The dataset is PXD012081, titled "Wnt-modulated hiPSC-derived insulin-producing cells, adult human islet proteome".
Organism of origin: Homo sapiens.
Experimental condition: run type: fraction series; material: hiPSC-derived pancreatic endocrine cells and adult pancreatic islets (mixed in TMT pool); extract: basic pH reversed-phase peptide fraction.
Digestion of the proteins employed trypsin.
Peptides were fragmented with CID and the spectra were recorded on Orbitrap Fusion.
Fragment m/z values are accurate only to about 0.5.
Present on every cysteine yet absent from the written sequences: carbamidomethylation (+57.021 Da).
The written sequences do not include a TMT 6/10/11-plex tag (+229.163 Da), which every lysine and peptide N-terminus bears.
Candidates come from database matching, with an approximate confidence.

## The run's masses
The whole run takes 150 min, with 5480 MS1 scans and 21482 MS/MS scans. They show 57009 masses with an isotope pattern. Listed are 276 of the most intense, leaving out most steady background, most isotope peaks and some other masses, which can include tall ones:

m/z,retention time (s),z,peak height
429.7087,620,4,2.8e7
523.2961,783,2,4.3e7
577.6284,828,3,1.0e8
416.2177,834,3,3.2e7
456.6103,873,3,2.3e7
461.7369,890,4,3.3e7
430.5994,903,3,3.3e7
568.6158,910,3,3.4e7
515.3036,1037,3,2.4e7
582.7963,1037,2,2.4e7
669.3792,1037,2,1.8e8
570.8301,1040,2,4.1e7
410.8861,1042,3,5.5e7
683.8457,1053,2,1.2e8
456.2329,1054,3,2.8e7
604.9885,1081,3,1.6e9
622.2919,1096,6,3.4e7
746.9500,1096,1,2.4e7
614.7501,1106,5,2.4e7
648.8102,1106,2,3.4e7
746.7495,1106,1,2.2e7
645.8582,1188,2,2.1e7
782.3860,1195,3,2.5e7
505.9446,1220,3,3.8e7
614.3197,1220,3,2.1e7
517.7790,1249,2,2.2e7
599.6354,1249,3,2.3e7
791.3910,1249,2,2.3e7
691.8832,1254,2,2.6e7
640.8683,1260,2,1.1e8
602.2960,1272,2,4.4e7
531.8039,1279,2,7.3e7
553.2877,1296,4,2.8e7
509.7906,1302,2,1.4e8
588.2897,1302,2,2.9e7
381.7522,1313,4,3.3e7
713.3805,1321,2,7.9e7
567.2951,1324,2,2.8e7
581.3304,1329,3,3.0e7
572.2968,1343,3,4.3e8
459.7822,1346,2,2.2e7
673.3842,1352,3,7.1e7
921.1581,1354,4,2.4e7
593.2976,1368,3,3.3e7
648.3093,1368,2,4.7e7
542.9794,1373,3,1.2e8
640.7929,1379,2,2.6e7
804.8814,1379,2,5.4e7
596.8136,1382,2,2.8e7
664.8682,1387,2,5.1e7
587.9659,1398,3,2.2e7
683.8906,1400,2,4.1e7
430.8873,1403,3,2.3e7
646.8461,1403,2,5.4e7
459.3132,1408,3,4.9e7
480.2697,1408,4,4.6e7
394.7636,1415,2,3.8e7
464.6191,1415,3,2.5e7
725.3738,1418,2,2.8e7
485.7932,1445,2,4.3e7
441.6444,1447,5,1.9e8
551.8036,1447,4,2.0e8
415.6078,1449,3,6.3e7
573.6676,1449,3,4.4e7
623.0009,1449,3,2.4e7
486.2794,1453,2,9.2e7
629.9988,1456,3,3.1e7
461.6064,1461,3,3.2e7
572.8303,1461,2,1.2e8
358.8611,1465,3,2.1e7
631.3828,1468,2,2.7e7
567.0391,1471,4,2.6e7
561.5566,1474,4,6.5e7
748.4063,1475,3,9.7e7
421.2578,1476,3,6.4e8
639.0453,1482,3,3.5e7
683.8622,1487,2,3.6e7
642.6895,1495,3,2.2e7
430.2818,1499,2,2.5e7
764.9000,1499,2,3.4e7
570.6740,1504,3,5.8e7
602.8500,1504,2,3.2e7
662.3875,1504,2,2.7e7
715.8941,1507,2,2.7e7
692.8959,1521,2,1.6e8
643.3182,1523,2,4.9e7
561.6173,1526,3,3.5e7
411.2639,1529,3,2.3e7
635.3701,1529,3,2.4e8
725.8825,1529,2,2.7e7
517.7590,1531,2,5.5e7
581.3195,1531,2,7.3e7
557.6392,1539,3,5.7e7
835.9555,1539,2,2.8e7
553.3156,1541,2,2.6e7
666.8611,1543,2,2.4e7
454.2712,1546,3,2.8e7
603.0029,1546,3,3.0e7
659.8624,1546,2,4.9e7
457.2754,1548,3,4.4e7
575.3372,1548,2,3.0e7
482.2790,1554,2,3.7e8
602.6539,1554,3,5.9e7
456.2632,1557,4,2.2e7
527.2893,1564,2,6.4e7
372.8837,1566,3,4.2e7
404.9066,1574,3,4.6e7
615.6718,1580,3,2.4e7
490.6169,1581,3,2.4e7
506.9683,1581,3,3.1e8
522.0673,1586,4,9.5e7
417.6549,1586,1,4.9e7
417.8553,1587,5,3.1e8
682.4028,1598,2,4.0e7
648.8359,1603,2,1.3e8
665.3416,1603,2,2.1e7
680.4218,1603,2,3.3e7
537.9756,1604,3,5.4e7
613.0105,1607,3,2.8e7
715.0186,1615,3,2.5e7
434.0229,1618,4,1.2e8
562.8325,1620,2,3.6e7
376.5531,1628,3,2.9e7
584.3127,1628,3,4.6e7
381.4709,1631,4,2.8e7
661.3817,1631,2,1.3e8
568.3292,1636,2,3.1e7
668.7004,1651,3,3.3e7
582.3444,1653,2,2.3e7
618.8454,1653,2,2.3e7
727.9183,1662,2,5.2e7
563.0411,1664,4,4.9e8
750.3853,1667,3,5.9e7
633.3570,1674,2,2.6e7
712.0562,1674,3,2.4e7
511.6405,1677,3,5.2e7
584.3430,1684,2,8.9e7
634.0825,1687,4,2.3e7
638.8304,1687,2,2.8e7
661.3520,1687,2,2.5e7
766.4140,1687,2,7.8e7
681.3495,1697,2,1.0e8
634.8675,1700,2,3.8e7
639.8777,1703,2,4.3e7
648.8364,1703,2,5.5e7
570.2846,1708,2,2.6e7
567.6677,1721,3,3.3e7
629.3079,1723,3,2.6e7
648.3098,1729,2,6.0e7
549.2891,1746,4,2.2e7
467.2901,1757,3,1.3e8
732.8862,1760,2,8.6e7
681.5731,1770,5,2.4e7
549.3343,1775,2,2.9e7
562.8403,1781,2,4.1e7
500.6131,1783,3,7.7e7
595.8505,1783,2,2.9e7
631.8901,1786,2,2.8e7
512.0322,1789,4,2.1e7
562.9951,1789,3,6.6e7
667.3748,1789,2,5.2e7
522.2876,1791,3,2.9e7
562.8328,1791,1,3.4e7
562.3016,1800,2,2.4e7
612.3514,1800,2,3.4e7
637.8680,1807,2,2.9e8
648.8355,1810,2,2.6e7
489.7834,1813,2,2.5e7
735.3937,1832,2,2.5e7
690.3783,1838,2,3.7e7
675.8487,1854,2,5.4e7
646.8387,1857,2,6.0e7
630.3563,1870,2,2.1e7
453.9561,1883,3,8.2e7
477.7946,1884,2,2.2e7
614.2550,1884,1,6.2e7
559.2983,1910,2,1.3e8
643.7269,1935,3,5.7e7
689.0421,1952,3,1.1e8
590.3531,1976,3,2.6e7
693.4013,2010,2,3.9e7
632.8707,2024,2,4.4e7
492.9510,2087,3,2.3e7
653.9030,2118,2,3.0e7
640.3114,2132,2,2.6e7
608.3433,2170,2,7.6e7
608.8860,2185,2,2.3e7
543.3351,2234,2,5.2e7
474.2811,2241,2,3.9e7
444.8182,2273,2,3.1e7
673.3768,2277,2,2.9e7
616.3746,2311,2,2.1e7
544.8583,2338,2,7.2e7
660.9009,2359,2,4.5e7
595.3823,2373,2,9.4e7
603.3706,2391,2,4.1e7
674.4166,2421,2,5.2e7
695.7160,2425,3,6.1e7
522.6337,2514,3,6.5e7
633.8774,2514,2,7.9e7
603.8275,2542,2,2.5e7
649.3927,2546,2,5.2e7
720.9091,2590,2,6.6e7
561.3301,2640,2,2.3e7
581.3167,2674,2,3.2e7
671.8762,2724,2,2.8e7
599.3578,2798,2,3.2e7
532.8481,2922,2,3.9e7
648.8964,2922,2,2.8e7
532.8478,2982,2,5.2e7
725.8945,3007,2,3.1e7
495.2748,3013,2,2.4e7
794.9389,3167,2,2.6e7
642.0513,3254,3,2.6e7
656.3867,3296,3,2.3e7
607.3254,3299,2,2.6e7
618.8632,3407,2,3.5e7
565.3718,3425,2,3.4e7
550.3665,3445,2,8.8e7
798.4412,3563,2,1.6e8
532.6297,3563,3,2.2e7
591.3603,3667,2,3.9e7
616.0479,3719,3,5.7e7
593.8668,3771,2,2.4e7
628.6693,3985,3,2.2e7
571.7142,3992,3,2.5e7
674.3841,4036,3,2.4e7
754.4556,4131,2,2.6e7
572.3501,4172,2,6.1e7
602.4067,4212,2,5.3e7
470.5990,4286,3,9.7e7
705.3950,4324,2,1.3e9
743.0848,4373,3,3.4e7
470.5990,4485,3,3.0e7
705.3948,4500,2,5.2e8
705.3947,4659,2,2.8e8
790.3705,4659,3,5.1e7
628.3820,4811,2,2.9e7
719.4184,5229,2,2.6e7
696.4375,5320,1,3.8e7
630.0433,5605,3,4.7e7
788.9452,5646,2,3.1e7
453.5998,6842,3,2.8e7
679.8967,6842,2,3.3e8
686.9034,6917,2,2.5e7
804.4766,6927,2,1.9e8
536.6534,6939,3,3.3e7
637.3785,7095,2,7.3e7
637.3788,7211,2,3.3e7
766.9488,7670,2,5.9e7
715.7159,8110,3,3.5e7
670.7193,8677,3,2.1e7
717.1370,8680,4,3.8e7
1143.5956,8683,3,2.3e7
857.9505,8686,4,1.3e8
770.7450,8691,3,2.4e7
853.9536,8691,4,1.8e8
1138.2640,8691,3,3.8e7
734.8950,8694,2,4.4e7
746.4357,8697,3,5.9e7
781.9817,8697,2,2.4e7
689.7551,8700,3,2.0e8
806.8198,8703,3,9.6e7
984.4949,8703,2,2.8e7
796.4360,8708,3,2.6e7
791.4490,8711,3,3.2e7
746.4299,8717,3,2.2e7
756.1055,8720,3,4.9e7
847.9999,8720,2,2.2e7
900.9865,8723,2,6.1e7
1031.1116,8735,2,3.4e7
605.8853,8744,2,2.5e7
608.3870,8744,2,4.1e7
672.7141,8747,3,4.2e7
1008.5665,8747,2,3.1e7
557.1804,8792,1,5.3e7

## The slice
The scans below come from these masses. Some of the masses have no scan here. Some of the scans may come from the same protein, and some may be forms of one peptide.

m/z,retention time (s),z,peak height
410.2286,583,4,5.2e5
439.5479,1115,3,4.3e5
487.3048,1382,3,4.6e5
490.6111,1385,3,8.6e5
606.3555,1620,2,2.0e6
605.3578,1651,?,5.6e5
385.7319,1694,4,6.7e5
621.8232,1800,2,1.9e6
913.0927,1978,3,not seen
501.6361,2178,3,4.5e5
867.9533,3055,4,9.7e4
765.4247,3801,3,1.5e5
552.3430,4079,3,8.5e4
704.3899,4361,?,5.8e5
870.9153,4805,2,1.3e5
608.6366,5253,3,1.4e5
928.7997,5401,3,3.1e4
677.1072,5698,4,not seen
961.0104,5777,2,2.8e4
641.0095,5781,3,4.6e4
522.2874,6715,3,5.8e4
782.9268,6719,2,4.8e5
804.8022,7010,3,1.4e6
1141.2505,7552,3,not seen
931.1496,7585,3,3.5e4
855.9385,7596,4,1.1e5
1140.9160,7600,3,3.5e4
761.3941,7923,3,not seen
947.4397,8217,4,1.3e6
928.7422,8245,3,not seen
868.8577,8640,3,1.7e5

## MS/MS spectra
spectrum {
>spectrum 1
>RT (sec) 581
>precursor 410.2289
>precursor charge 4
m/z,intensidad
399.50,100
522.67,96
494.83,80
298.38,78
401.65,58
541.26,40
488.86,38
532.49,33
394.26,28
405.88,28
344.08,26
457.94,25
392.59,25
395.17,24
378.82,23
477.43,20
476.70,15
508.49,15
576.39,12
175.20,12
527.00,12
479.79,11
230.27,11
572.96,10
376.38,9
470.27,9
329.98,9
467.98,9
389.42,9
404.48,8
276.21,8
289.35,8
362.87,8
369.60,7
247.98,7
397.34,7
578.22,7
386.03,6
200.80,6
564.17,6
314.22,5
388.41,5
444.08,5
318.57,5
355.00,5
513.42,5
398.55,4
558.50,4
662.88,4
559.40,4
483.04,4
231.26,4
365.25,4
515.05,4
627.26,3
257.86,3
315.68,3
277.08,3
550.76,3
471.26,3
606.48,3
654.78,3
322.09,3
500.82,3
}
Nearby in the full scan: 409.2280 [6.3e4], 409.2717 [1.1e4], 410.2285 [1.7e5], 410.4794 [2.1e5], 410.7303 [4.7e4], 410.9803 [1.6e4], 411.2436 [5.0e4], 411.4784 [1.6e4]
Candidates, best first:
#1 RTAQEVETYRR 0.99
From: Probable ATP-dependent RNA helicase DDX5 (DDX5, P17844)
Peak labels: 175.20 (y1) | 298.38 (y4++) | 362.87 (y5++) | 399.50 (b5-H2O++) | 405.88 (precursor-H2O++++) | 457.94 (b6++) | 470.27 (b2-NH3) | 471.26 (b2-NH3 isotope) | 476.70 (y7++) | 488.86 (b10+++) | 522.67 (b7++) | 541.26 (y8++) | 558.50 (b3) | 572.96 (b8++) | 576.39 (y9++)

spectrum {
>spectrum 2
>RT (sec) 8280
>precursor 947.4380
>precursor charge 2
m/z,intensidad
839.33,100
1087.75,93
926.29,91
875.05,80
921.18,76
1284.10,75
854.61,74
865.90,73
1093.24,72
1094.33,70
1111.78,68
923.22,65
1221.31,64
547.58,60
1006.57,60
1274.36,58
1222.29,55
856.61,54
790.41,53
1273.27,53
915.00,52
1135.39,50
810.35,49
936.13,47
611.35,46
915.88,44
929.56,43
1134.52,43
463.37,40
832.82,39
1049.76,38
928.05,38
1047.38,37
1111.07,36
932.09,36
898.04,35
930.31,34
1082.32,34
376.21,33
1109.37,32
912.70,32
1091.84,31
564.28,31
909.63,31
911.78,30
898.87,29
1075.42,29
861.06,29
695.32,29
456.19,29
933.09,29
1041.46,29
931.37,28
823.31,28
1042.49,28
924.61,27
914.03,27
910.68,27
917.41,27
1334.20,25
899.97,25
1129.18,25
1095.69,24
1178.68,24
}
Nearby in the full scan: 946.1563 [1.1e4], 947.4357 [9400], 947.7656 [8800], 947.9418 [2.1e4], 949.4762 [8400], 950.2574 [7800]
Candidates, best first: not identified

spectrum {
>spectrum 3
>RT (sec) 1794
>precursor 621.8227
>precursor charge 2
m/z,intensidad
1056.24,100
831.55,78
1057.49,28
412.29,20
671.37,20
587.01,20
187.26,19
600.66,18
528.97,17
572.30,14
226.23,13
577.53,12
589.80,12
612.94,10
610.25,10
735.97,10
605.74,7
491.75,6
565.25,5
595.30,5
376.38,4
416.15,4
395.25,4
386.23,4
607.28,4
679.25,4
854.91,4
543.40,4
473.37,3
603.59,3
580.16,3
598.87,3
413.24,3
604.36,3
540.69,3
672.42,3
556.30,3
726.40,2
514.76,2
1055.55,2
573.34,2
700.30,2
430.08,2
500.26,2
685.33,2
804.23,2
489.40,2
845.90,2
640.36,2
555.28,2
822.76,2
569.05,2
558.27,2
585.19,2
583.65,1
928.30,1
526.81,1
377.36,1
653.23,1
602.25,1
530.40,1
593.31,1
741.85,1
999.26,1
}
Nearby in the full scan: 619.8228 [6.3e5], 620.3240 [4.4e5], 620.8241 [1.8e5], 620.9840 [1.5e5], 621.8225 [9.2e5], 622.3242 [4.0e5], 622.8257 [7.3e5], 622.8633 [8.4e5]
Candidates, best first:
#1 AELQCPQPA 0.99
From: Complement C3 (C3, P01024)
Peak labels: 187.26 (y2) | 395.25 (y4-NH3) | 412.29 (y4 or b2-H2O) | 543.40 (b3) | 572.30 (y5) | 573.34 (y5 isotope) | 612.94 (precursor-H2O++) | 671.37 (b4) | 672.42 (b4 isotope) | 700.30 (y6) | 831.55 (b5) | 1056.24 (b7)

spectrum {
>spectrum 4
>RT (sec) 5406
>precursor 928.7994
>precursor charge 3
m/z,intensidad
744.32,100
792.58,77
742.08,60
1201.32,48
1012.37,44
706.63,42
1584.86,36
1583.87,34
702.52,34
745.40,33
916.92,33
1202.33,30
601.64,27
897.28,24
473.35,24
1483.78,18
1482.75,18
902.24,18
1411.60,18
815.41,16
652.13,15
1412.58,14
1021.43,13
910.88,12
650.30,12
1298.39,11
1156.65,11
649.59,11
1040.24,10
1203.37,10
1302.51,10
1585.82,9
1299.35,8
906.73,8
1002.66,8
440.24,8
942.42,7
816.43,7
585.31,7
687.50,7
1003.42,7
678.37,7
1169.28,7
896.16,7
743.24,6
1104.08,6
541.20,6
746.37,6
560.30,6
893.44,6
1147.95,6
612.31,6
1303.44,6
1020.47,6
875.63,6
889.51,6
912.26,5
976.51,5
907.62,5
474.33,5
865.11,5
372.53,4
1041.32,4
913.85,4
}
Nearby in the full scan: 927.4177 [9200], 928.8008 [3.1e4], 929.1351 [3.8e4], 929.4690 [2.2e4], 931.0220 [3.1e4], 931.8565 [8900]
Candidates, best first:
#1 SASSYSDIEEIATPDSSAPSSPK 0.99
From: Neuron navigator 1 (NAV1, Q8NEY1)
Peak labels: 473.35 (y2) | 474.33 (y2 isotope) | 560.30 (y3) | 601.64 (y10++) | 652.13 (y11++) | 678.37 (y12-H2O++) | 687.50 (y12++) | 706.63 (b11++) | 742.08 (b12++) | 744.32 (y5) | 745.40 (y5 isotope) | 792.58 (b13++) | 815.41 (y6) | 816.43 (y6 isotope) | 889.51 (b15-H2O++) | 902.24 (y7) | 976.51 (b17-H2O++) | 1021.43 (b18++ or y18-H2O++) | 1040.24 (b8) | 1041.32 (b8 isotope) | 1156.65 (b21++) | 1201.32 (y10) | 1202.33 (y10 isotope) | 1298.39 (b10) | 1299.35 (b10 isotope) | 1302.51 (y11) | 1303.44 (y11 isotope) | 1411.60 (b11) | 1412.58 (b11 isotope) | 1482.75 (b12) | 1483.78 (b12 isotope) | 1583.87 (b13) | 1584.86 (b13 isotope)

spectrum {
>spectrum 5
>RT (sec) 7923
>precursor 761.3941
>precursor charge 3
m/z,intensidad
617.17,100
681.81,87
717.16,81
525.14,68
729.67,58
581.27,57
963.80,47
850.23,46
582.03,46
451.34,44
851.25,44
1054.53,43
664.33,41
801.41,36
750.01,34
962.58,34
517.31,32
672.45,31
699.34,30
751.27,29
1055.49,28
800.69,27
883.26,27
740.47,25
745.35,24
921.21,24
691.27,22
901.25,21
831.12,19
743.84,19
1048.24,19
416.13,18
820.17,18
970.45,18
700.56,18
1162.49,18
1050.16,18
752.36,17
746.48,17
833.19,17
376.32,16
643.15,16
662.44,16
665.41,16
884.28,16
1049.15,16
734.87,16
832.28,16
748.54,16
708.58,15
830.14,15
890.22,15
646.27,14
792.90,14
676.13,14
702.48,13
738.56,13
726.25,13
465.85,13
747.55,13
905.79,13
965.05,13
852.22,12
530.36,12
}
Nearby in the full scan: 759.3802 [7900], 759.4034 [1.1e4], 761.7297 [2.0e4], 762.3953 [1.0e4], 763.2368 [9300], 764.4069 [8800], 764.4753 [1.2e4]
Candidates, best first:
#1 NDATAQAFLAEASVM[Oxidation]TQLR 0.99
From: Tyrosine-protein kinase CSK (CSK, P41240)
Peak labels: 416.13 (y3) | 517.31 (y4) | 530.36 (b3) | 581.27 (b9++) | 617.17 (b10++) | 646.27 (y5-H2O) | 664.33 (y5) | 665.41 (y5 isotope) | 672.45 (b11-H2O++) | 681.81 (b11++) | 691.27 (y12++) | 702.48 (b5) | 717.16 (b12++) | 745.35 (y6-H2O) | 850.23 (y7) | 901.25 (b7) | 970.45 (y18++) | 1054.53 (b18++)

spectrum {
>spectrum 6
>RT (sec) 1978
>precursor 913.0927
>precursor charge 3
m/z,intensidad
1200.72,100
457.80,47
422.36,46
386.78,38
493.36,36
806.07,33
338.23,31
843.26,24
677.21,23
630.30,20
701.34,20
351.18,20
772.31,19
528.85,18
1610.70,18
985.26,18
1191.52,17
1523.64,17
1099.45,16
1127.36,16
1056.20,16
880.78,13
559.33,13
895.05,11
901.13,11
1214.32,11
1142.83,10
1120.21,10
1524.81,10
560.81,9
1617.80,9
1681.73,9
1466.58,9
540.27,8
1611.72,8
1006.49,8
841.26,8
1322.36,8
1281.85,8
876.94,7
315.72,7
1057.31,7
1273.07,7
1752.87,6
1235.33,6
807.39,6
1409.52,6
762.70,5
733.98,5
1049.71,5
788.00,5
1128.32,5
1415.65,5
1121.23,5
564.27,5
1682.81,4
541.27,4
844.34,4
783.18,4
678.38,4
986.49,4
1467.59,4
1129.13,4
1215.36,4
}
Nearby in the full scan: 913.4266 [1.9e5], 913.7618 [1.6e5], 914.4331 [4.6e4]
Candidates, best first:
#1 GGGSAAAAAAAAASGGSSDNSIEHSDYR 0.99
From: Pre-B-cell leukemia transcription factor 3 (PBX3, P40426)
Peak labels: 338.23 (y2) | 351.18 (b7++) | 386.78 (b8++) | 422.36 (b9++) | 457.80 (b10++) | 493.36 (b11++) | 528.85 (b12++) | 540.27 (y4) | 559.33 (b5) | 560.81 (y9++) | 630.30 (b6) | 677.21 (y5) | 678.38 (y5 isotope) | 701.34 (b7) | 733.98 (y13++) | 762.70 (y14++) | 772.31 (b8) | 806.07 (y6 or y15++) | 841.26 (y16++) | 843.26 (b9) | 844.34 (b9 isotope) | 876.94 (y17++) | 901.13 (b21-H2O++) | 985.26 (b11) | 1006.49 (y8) | 1099.45 (b24++ or a13) | 1120.21 (y9) | 1121.23 (y9 isotope) | 1127.36 (b13) | 1128.32 (b13 isotope) | 1142.83 (b25++) | 1191.52 (b26-H2O++) | 1200.72 (b26++) | 1214.32 (b14) | 1215.36 (b14 isotope) | 1235.33 (y10) | 1273.07 (b27-H2O++) | 1322.36 (y11) | 1409.52 (y12) | 1415.65 (b17) | 1466.58 (y13) | 1467.59 (y13 isotope) | 1523.64 (y14) | 1524.81 (y14 isotope) | 1610.70 (y15) | 1611.72 (y15 isotope) | 1617.80 (b19) | 1681.73 (y16) | 1682.81 (y16 isotope) | 1752.87 (y17)

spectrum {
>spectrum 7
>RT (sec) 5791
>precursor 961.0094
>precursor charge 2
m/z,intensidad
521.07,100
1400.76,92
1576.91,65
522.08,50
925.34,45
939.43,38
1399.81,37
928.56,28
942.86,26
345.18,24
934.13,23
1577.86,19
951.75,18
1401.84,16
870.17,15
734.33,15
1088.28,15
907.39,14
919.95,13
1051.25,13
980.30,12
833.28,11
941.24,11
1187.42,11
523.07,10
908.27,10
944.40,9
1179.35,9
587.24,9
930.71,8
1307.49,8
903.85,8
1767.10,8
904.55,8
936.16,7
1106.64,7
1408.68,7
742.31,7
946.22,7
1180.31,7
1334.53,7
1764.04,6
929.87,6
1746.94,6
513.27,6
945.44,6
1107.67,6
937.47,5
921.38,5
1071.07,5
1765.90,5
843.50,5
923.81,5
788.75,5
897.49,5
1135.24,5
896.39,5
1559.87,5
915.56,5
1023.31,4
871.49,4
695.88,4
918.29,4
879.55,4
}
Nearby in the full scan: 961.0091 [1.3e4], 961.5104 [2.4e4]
Candidates, best first:
#1 DPATQQAFVFGQNLR 0.99
From: Ran-binding protein 3 (RANBP3, Q9H6Z4)
Peak labels: 345.18 (b1) | 587.24 (y5) | 734.33 (y6) | 742.31 (b5) | 788.75 (y14++) | 833.28 (y7) | 870.17 (b6) | 941.24 (b7) | 951.75 (precursor-H2O++) | 980.30 (y8) | 1051.25 (y9) | 1088.28 (b8) | 1179.35 (y10) | 1180.31 (y10 isotope) | 1187.42 (b9) | 1307.49 (y11) | 1334.53 (b10) | 1408.68 (y12) | 1576.91 (y14) | 1577.86 (y14 isotope) | 1746.94 (b14)

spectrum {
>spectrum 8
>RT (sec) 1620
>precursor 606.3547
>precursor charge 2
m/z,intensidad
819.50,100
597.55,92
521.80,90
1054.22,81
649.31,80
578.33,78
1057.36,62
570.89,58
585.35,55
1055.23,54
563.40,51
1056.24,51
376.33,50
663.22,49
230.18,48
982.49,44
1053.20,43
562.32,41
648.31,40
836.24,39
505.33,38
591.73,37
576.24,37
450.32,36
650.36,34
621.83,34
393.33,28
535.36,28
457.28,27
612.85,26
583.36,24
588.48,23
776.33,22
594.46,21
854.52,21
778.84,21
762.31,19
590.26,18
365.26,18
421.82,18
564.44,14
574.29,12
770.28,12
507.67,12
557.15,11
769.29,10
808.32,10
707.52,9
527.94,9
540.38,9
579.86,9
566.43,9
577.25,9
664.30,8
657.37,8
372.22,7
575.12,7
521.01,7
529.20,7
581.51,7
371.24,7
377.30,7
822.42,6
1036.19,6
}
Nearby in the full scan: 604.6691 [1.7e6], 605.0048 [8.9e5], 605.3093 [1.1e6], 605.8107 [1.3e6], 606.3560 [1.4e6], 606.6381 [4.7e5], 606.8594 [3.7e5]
Candidates, best first:
#1 YGISGEK 0.99
From: Chloride channel CLIC-like protein 1 (CLCC1, Q96S66)
Peak labels: 365.26 (a1) | 376.33 (y1) | 377.30 (y1 isotope) | 393.33 (b1) | 450.32 (b2) | 505.33 (y2) | 535.36 (a3) | 562.32 (y3) | 563.40 (b3) | 564.44 (b3 isotope) | 597.55 (precursor-H2O++) | 649.31 (y4) | 707.52 (b5) | 819.50 (y6)

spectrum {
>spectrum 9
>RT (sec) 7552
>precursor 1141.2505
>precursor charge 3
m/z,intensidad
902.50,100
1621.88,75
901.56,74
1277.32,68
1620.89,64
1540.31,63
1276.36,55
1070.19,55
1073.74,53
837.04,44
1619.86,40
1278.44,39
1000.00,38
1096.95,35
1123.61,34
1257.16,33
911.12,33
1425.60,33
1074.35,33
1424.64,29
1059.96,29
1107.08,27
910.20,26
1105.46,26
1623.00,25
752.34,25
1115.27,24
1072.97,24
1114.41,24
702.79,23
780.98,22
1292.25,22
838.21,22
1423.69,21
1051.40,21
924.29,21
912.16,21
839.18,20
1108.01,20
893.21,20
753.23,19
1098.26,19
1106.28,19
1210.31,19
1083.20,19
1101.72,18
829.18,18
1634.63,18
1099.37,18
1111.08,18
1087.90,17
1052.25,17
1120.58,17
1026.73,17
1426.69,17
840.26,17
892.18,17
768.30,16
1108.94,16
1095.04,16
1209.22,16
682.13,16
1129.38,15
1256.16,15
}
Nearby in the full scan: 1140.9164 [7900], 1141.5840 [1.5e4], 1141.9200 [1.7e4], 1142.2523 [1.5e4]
Candidates, best first:
#1 DPVQVAAPSDHGVGIEPVFPENTENSEK with an M+1 precursor 0.35
#2 DPVQVAAPSDHGVGIEPVFPENTEN[Deamidated]SEK 0.10
#3 DPVQVAAPSDHGVGIEPVFPEN[Deamidated]TENSEK 0.05
From: Tripeptidyl-peptidase 2 (TPP2, P29144), if the peptide is right
Peak labels under the best match: 768.30 (b5) | 837.04 (b15++) | 892.18 (b7-H2O or b16-H2O++) | 901.56 (b16++) | 910.20 (b7) | 1000.00 (b18++) | 1072.97 (b19++) | 1256.16 (y21++) | 1276.36 (y9) | 1423.69 (y10) | 1619.86 (y12)

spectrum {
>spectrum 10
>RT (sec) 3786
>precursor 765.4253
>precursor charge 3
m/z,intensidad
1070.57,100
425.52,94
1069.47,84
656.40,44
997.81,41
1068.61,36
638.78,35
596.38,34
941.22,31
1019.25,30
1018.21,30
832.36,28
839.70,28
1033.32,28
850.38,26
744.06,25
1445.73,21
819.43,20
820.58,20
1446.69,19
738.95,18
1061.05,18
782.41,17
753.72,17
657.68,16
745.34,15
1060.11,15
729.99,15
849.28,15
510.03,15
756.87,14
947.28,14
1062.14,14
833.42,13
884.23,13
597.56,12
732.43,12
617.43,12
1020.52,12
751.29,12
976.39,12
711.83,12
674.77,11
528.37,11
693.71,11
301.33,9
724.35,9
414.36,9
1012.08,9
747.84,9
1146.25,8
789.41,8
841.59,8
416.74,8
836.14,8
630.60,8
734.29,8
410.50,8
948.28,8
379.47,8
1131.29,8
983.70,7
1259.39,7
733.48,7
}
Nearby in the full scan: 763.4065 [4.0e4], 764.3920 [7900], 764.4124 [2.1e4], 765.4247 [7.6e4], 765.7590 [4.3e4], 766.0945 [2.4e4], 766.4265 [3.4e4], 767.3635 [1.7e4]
Candidates, best first:
#1 ALNQYQAQLGEPRPGLGPR 0.99
From: Prolyl 3-hydroxylase 3 (P3H3, Q8IVL6)
Peak labels: 301.33 (b1) | 410.50 (b5++) | 414.36 (b2) | 425.52 (y8++) | 528.37 (b3) | 596.38 (y6) | 597.56 (y6 isotope) | 638.78 (y12++) | 656.40 (b4) | 674.77 (y13++) | 734.29 (y7-H2O) | 819.43 (b5) | 850.38 (b13++) | 884.23 (y16++) | 941.22 (y17++) | 983.70 (b16++) | 997.81 (y18++) | 1012.08 (b17++) | 1061.05 (b18++) | 1445.73 (b11) | 1446.69 (b11 isotope)

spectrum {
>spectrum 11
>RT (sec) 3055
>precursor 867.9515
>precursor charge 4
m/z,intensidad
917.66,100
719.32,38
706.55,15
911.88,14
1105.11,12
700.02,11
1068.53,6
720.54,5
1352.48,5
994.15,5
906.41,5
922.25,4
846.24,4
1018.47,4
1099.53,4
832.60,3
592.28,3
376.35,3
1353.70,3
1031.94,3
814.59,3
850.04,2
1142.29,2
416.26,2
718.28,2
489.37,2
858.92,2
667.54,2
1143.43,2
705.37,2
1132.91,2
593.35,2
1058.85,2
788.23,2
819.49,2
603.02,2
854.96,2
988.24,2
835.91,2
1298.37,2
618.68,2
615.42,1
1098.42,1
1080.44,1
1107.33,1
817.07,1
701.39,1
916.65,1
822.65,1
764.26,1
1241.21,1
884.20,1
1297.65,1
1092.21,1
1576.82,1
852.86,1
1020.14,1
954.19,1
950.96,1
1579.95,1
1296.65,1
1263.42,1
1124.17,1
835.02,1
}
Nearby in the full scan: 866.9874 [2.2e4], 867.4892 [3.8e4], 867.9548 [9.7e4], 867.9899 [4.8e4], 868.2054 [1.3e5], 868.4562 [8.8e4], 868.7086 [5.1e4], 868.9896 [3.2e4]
Candidates, best first:
#1 ADSTDIRSEEPLKTDSSASNSNSELK 0.99
From: Lysine-specific demethylase 3B (KDM3B, Q7LBC6)
Peak labels: 376.35 (y1) | 416.26 (b2) | 489.37 (y2) | 667.54 (b10++) | 705.37 (y4) | 706.55 (b15+++) | 719.32 (b5) | 832.60 (b6) | 906.41 (y6) | 911.88 (y21-H2O+++ or y21-NH3+++) | 917.66 (y21+++) | 922.25 (b22+++) | 1068.53 (y16++)

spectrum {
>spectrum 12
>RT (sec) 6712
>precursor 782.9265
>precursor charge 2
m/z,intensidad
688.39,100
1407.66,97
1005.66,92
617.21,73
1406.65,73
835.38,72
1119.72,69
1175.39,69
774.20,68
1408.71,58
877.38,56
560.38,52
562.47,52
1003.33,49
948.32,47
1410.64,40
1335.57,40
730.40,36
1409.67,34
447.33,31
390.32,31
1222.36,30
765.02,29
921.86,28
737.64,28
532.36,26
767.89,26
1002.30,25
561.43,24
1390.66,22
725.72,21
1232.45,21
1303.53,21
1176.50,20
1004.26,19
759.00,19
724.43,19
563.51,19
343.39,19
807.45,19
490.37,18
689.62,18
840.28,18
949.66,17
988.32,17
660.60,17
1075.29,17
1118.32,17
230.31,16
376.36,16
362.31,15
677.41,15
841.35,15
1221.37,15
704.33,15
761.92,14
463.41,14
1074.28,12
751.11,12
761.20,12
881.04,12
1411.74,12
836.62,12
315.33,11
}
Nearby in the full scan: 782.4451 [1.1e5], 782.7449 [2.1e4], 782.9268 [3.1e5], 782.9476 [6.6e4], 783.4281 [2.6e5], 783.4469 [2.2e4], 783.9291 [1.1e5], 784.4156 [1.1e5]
Candidates, best first:
#1 CGLQFLGNIASR 0.99
From: Ataxin-10 (ATXN10, Q9UBB4)
Peak labels: 362.31 (a1) | 390.32 (b1) | 447.33 (b2) | 532.36 (a3) | 560.38 (y5 or b3) | 617.21 (y6) | 688.39 (b4) | 730.40 (y7) | 774.20 (precursor-H2O++) | 807.45 (a5) | 835.38 (b5) | 877.38 (y8) | 948.32 (b6) | 1005.66 (y9) | 1119.72 (b8) | 1175.39 (y11) | 1176.50 (y11 isotope) | 1390.66 (b11)

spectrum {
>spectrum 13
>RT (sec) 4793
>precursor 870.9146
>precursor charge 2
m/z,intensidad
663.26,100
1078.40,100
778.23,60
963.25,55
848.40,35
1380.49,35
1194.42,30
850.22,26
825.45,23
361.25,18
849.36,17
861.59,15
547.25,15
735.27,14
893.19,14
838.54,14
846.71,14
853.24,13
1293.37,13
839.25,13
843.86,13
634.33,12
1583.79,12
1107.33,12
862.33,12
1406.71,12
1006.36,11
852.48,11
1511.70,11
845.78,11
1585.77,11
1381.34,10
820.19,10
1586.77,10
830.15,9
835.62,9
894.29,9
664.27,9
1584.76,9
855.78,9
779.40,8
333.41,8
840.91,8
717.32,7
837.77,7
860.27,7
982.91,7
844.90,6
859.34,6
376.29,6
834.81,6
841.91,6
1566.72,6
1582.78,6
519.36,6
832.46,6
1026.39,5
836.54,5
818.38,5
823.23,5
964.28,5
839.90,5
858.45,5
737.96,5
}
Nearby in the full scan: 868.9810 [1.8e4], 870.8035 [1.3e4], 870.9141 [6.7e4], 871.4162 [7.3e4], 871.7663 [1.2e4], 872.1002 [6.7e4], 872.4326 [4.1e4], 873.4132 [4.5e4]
Candidates, best first:
#1 MWSTIDDSQICR 0.99
From: General transcription and DNA repair factor IIH helicase/translocase subunit XPB (ERCC3, P19447)
Peak labels: 361.25 (b1) | 519.36 (a2) | 547.25 (b2) | 634.33 (b3) | 663.26 (y5) | 664.27 (y5 isotope) | 717.32 (b4-H2O) | 735.27 (b4) | 778.23 (y6) | 779.40 (y6 isotope) | 830.15 (b5-H2O) | 848.40 (b5) | 849.36 (b5 isotope) | 861.59 (precursor-H2O++) | 893.19 (y7) | 894.29 (y7 isotope) | 963.25 (b6) | 964.28 (b6 isotope) | 1006.36 (y8) | 1078.40 (b7) | 1107.33 (y9) | 1194.42 (y10) | 1293.37 (b9) | 1380.49 (y11) | 1381.34 (y11 isotope) | 1406.71 (b10) | 1566.72 (b11)

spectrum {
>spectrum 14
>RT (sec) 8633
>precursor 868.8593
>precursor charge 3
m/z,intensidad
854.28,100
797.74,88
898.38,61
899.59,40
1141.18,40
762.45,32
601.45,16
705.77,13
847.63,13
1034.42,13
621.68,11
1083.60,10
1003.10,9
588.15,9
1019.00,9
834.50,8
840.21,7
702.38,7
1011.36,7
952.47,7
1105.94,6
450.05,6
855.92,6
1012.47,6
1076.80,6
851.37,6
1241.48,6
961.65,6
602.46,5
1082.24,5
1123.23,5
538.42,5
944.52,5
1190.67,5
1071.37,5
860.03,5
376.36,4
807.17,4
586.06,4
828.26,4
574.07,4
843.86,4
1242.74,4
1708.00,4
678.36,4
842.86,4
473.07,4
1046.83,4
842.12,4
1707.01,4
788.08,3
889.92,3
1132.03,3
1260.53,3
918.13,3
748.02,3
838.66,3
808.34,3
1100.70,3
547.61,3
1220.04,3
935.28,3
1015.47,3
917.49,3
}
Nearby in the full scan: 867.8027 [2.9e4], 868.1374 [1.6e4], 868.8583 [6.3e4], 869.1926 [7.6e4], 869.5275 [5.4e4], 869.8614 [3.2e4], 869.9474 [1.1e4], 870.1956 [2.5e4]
Candidates, best first:
#1 DKLEPEAPALALPVTPQK 0.99
From: RNA polymerase II-associated protein 1 (RPAP1, Q9BWH6)
Peak labels: 376.36 (y1) | 601.45 (y3) | 602.46 (y3 isotope) | 621.68 (b7++) | 705.77 (b9++) | 797.74 (b11++) | 854.28 (b12++) | 898.38 (y6) | 944.52 (b4) | 1241.48 (b7) | 1707.01 (b12) | 1708.00 (b12 isotope)

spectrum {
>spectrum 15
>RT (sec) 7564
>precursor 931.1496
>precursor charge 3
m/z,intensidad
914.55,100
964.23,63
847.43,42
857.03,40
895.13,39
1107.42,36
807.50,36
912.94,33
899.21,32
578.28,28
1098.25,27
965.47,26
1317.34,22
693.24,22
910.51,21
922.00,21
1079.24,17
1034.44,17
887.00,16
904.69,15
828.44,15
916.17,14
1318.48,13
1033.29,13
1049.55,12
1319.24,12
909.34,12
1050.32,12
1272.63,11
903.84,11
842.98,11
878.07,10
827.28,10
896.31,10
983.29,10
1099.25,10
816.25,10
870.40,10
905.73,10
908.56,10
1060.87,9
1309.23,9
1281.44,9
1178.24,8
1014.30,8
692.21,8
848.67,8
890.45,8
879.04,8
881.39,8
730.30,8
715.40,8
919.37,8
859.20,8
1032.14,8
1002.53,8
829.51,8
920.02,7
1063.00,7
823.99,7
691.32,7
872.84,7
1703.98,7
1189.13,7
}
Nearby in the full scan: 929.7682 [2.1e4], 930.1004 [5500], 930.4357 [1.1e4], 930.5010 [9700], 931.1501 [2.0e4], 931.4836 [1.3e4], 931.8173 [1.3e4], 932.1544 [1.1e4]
Candidates, best first:
#1 YNYLSLDSAKVN[Deamidated]GVDDAANFR 0.90
From: Unconventional myosin-Ib (MYO1B, O43795)
Peak labels: 578.28 (y5) | 693.24 (y6) | 807.50 (b10++) | 847.43 (y14++) | 857.03 (b11++) | 870.40 (b5) | 904.69 (y15++) | 914.55 (b12++) | 964.23 (y9) | 983.29 (b6) | 1079.24 (y10) | 1098.25 (b7) | 1099.25 (b7 isotope) | 1107.42 (b16++) | 1178.24 (y11 or b18++) | 1309.23 (b20++)

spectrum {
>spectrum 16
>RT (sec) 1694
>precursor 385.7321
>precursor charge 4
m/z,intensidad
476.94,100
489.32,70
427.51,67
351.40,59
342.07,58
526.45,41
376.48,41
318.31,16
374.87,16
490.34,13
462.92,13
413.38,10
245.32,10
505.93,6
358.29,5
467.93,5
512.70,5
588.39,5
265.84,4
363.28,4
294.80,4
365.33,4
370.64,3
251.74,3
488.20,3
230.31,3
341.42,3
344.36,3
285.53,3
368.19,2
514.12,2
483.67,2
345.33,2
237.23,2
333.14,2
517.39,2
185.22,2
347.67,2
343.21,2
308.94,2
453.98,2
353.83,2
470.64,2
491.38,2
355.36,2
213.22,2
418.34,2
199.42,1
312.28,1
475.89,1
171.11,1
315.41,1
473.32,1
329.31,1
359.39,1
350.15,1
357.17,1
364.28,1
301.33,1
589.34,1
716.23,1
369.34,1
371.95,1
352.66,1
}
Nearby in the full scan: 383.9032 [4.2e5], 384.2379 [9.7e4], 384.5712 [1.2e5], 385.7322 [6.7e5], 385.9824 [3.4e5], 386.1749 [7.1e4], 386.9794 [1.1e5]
Candidates, best first:
#1 YHADHVVLK 0.99
From: Alpha-catulin (CTNNAL1, Q9UBT7)
Peak labels: 245.32 (y2++) | 294.80 (y3++) | 318.31 (b6+++) | 344.36 (y4++) | 351.40 (b7+++) | 365.33 (a1) | 376.48 (y1) | 427.51 (b5++) | 476.94 (b6++) | 489.32 (y2) | 490.34 (y2 isotope) | 505.93 (y7++) | 526.45 (b7++) | 588.39 (y3) | 589.34 (y3 isotope)

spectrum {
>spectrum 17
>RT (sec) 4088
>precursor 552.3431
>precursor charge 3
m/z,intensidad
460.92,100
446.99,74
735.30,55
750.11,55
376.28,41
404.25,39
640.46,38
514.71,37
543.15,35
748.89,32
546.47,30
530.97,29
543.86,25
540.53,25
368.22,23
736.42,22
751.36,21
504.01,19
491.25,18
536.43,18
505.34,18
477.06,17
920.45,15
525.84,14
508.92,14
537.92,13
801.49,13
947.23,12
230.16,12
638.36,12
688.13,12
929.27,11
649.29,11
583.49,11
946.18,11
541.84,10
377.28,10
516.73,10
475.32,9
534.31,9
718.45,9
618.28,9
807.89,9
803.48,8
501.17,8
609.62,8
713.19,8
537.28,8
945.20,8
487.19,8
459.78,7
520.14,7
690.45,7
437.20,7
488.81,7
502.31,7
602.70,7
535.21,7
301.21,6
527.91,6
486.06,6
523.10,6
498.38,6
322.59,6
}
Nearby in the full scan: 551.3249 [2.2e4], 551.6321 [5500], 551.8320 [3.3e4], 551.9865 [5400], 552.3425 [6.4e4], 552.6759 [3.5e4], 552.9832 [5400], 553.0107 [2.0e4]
Candidates, best first:
#1 KYGIPFDK 0.99
From: Lysine-specific demethylase 4A (KDM4A, O75164) (or a close relative)
Peak labels: 368.22 (y4++) | 376.28 (y1) | 377.28 (y1 isotope) | 404.25 (b3++) | 460.92 (b4++) | 491.25 (y2) | 546.47 (precursor-H2O+++) | 638.36 (y3) | 640.46 (b7++) | 735.30 (y4) | 736.42 (y4 isotope) | 920.45 (b4)

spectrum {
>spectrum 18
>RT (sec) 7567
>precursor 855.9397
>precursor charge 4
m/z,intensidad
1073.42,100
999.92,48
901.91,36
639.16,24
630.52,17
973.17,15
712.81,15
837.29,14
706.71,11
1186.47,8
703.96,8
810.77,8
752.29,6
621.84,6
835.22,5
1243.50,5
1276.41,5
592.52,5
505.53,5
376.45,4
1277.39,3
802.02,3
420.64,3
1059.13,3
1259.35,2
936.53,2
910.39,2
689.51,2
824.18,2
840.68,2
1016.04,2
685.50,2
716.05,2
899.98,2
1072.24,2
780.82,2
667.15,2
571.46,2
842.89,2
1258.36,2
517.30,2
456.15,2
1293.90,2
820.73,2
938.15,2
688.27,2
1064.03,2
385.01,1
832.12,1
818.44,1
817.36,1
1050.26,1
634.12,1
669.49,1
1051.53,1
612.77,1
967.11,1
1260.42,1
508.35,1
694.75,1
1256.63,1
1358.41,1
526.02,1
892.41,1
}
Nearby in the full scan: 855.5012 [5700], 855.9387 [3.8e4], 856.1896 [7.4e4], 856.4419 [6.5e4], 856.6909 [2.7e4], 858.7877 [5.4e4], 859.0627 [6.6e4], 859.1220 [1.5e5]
Candidates, best first:
#1 DPVQVAAPSDHGVGIEPVFPENTENSEK 0.99
From: Tripeptidyl-peptidase 2 (TPP2, P29144)
Peak labels: 376.45 (y1) | 505.53 (y2) | 592.52 (y3) | 639.16 (y9++) | 689.51 (y4-NH3) | 706.71 (y4) | 712.81 (y10++) | 752.29 (b13++) | 810.77 (y12++) | 837.29 (b15++) | 901.91 (b16++) | 936.53 (y6) | 999.92 (b18++) | 1073.42 (b19++) | 1186.47 (b21++) | 1243.50 (b22++)

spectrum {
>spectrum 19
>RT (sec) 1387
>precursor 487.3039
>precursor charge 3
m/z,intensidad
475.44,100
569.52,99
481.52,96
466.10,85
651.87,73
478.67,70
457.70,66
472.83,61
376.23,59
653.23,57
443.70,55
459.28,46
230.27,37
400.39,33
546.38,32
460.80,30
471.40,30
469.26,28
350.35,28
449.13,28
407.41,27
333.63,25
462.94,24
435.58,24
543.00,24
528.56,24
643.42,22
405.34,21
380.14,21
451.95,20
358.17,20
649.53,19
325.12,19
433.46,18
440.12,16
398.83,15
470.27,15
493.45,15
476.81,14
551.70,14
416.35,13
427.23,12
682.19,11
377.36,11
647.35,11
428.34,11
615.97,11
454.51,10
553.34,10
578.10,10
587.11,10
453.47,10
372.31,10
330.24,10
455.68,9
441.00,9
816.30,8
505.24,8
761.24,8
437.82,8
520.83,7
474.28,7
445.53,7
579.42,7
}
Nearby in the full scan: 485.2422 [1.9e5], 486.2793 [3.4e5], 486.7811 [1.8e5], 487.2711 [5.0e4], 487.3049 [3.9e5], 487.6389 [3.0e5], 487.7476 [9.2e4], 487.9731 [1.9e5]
Candidates, best first:
#1 RALENTAVK 0.99
From: Tripeptidyl-peptidase 2 (TPP2, P29144)
Peak labels: 350.35 (b4++) | 376.23 (y1) | 377.36 (y1 isotope) | 407.41 (b5++) | 457.70 (b6++) | 475.44 (y2) | 481.52 (precursor-H2O+++) | 493.45 (b7++ or y7-H2O++) | 543.00 (b8++) | 546.38 (y3) | 647.35 (y4)

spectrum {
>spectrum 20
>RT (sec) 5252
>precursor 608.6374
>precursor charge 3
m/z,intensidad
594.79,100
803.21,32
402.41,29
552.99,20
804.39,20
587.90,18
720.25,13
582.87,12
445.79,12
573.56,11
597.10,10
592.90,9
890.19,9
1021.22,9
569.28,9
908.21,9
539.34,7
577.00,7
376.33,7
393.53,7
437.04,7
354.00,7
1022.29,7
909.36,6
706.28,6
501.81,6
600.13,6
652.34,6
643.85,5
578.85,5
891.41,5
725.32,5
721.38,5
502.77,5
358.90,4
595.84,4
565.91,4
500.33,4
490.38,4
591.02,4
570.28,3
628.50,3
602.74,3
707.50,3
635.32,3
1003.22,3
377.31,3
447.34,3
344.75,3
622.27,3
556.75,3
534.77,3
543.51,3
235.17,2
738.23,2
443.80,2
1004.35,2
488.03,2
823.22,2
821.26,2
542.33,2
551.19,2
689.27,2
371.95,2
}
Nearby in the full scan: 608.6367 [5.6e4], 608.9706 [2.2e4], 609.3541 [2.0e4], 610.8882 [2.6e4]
Candidates, best first:
#1 FLN[Deamidated]DTSLPHSCFR 0.95
From: Unconventional myosin-Ib (MYO1B, O43795)
Peak labels: 402.41 (y6++) | 445.79 (b6-H2O++ or y11+++) | 490.38 (b2) | 552.99 (y9++) | 569.28 (y4) | 570.28 (y4 isotope) | 706.28 (y5) | 720.25 (b4) | 721.38 (b4 isotope) | 803.21 (y6) | 804.39 (y6 isotope) | 821.26 (b5) | 890.19 (b6-H2O) | 908.21 (b6) | 909.36 (b6 isotope) | 1021.22 (b7) | 1022.29 (b7 isotope)

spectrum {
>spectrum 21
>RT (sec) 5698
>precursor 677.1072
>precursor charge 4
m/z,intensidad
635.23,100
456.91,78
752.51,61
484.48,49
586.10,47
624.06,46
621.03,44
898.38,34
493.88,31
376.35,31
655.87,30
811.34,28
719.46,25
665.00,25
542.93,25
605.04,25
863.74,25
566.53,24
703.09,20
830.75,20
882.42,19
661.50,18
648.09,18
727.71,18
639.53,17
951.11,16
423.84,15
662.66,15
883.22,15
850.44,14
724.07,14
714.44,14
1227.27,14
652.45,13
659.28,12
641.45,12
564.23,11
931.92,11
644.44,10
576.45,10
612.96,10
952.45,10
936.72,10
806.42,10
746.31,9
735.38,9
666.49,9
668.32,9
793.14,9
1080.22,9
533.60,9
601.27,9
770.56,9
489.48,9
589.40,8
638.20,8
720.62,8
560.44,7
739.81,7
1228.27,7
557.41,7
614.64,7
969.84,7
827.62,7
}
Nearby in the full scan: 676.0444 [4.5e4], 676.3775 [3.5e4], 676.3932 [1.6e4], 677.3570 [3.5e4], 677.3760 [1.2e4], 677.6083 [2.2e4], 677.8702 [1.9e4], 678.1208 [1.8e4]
Candidates, best first:
#1 KNPVSFHPLFEGGLCQTCR 0.90
From: DNA (cytosine-5)-methyltransferase 3B (DNMT3B, Q9UBC3)
Peak labels: 493.88 (b9+++) | 542.93 (b10+++) | 564.23 (y4) | 566.53 (b6++) | 586.10 (b11+++) | 614.64 (y10++) | 624.06 (b13+++) | 635.23 (b7++) | 719.46 (y12++) | 739.81 (b9++) | 770.56 (a3)

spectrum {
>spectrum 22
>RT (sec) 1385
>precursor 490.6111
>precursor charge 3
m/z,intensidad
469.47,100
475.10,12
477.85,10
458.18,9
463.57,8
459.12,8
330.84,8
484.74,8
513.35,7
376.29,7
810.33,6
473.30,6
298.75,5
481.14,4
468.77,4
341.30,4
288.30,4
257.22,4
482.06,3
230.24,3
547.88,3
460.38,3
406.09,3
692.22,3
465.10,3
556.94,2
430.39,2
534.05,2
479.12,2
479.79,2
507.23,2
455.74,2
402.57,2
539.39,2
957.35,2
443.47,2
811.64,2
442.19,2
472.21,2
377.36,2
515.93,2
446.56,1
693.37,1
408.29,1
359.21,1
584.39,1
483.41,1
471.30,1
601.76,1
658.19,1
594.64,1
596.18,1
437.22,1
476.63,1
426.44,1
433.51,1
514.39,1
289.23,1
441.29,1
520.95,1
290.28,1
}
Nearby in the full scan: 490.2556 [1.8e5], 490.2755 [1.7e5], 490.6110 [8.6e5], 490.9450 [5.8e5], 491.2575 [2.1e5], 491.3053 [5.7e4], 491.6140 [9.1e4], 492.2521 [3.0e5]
Candidates, best first:
#1 SIGPPEM[Oxidation]HK 0.95
From: Structural maintenance of chromosomes protein 5 (SMC5, Q8IY18)
Peak labels: 257.22 (y2++) | 330.84 (y3++) | 341.30 (b5++) | 376.29 (y1) | 377.36 (y1 isotope) | 430.39 (b2) | 469.47 (b3-H2O) | 484.74 (precursor-H2O+++) | 513.35 (y2) | 514.39 (y2 isotope) | 547.88 (b8++) | 810.33 (b6)

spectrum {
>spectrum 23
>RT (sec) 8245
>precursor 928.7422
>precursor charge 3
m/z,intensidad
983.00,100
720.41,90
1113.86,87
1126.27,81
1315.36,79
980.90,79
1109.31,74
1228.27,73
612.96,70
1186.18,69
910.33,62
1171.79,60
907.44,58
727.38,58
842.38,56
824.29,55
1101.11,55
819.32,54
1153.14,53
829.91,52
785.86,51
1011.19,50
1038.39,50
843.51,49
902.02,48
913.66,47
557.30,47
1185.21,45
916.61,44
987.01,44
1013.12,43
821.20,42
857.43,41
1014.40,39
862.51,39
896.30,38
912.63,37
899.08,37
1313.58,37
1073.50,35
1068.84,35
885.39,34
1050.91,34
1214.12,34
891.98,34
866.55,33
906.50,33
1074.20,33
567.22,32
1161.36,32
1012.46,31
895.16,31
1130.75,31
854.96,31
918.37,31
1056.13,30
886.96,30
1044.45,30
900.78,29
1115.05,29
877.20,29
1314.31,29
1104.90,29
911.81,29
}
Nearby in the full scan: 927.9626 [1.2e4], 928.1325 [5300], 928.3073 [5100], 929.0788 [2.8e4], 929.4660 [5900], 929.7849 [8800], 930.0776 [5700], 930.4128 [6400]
Candidates, best first:
#1 HDDDWIDPTDMLNYDAASGTM[Oxidation]R 0.99
From: Chloride channel CLIC-like protein 1 (CLCC1, Q96S66)
Peak labels: 567.22 (y5) | 785.86 (b11++) | 824.29 (y8) | 829.91 (y15++) | 842.38 (b12++) | 980.90 (b14++) | 1011.19 (b6) | 1038.39 (b15++) | 1101.11 (y10) | 1109.31 (b17++) | 1126.27 (b7) | 1153.14 (b18++)

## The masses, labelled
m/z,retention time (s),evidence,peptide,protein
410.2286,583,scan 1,RTAQEVETYRR,DDX5
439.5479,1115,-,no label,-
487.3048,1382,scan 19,RALENTAVK,TPP2
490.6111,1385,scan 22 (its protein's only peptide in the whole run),SIGPPEM[Oxidation]HK,SMC5 (rests on one peptide)
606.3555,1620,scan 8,YGISGEK,CLCC1
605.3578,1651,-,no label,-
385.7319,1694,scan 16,YHADHVVLK,CTNNAL1
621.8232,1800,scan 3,AELQCPQPA,C3
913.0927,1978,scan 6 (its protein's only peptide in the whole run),GGGSAAAAAAAAASGGSSDNSIEHSDYR,PBX3 (rests on one peptide)
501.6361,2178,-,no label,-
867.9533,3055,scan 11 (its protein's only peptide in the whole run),ADSTDIRSEEPLKTDSSASNSNSELK,KDM3B (rests on one peptide)
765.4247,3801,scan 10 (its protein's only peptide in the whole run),ALNQYQAQLGEPRPGLGPR,P3H3 (rests on one peptide)
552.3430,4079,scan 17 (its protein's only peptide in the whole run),KYGIPFDK,KDM4A (or a close relative) (rests on one peptide)
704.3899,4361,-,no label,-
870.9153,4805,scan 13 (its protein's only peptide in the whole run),MWSTIDDSQICR,ERCC3 (rests on one peptide)
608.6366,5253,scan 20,FLN[Deamidated]DTSLPHSCFR,MYO1B
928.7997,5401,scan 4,SASSYSDIEEIATPDSSAPSSPK,NAV1
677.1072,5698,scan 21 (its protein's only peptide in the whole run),KNPVSFHPLFEGGLCQTCR,DNMT3B (rests on one peptide)
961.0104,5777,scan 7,DPATQQAFVFGQNLR,RANBP3
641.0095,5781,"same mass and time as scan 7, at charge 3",DPATQQAFVFGQNLR,RANBP3
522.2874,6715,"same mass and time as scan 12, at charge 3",CGLQFLGNIASR,ATXN10
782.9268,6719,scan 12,CGLQFLGNIASR,ATXN10
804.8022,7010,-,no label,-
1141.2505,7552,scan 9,DPVQVAAPSDHGVGIEPVFPENTENSEK with an M+1 precursor (only a guess),"TPP2, if the peptide is right"
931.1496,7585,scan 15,YNYLSLDSAKVN[Deamidated]GVDDAANFR,MYO1B
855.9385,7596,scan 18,DPVQVAAPSDHGVGIEPVFPENTENSEK,TPP2
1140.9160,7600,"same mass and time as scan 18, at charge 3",DPVQVAAPSDHGVGIEPVFPENTENSEK,TPP2
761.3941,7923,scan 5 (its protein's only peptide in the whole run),NDATAQAFLAEASVM[Oxidation]TQLR,CSK (rests on one peptide)
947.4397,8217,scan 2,no label,-
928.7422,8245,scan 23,HDDDWIDPTDMLNYDAASGTM[Oxidation]R,CLCC1
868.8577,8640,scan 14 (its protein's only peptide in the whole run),DKLEPEAPALALPVTPQK,RPAP1 (rests on one peptide)

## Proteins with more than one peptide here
- Scans 8 and 23: 2 peptides of Chloride channel CLIC-like protein 1 (CLCC1, Q96S66). These scans cover residues 19-40 and 46-52 of its 551 residues.
- Scans 15 and 20: 2 peptides of Unconventional myosin-Ib (MYO1B, O43795). These scans cover residues 232-252 and 499-511 of its 1136 residues.
- Scans 18 and 19: 2 peptides of Tripeptidyl-peptidase 2 (TPP2, P29144). These scans cover residues 480-488 and 537-564 of its 1249 residues. Scan 9 may belong here too.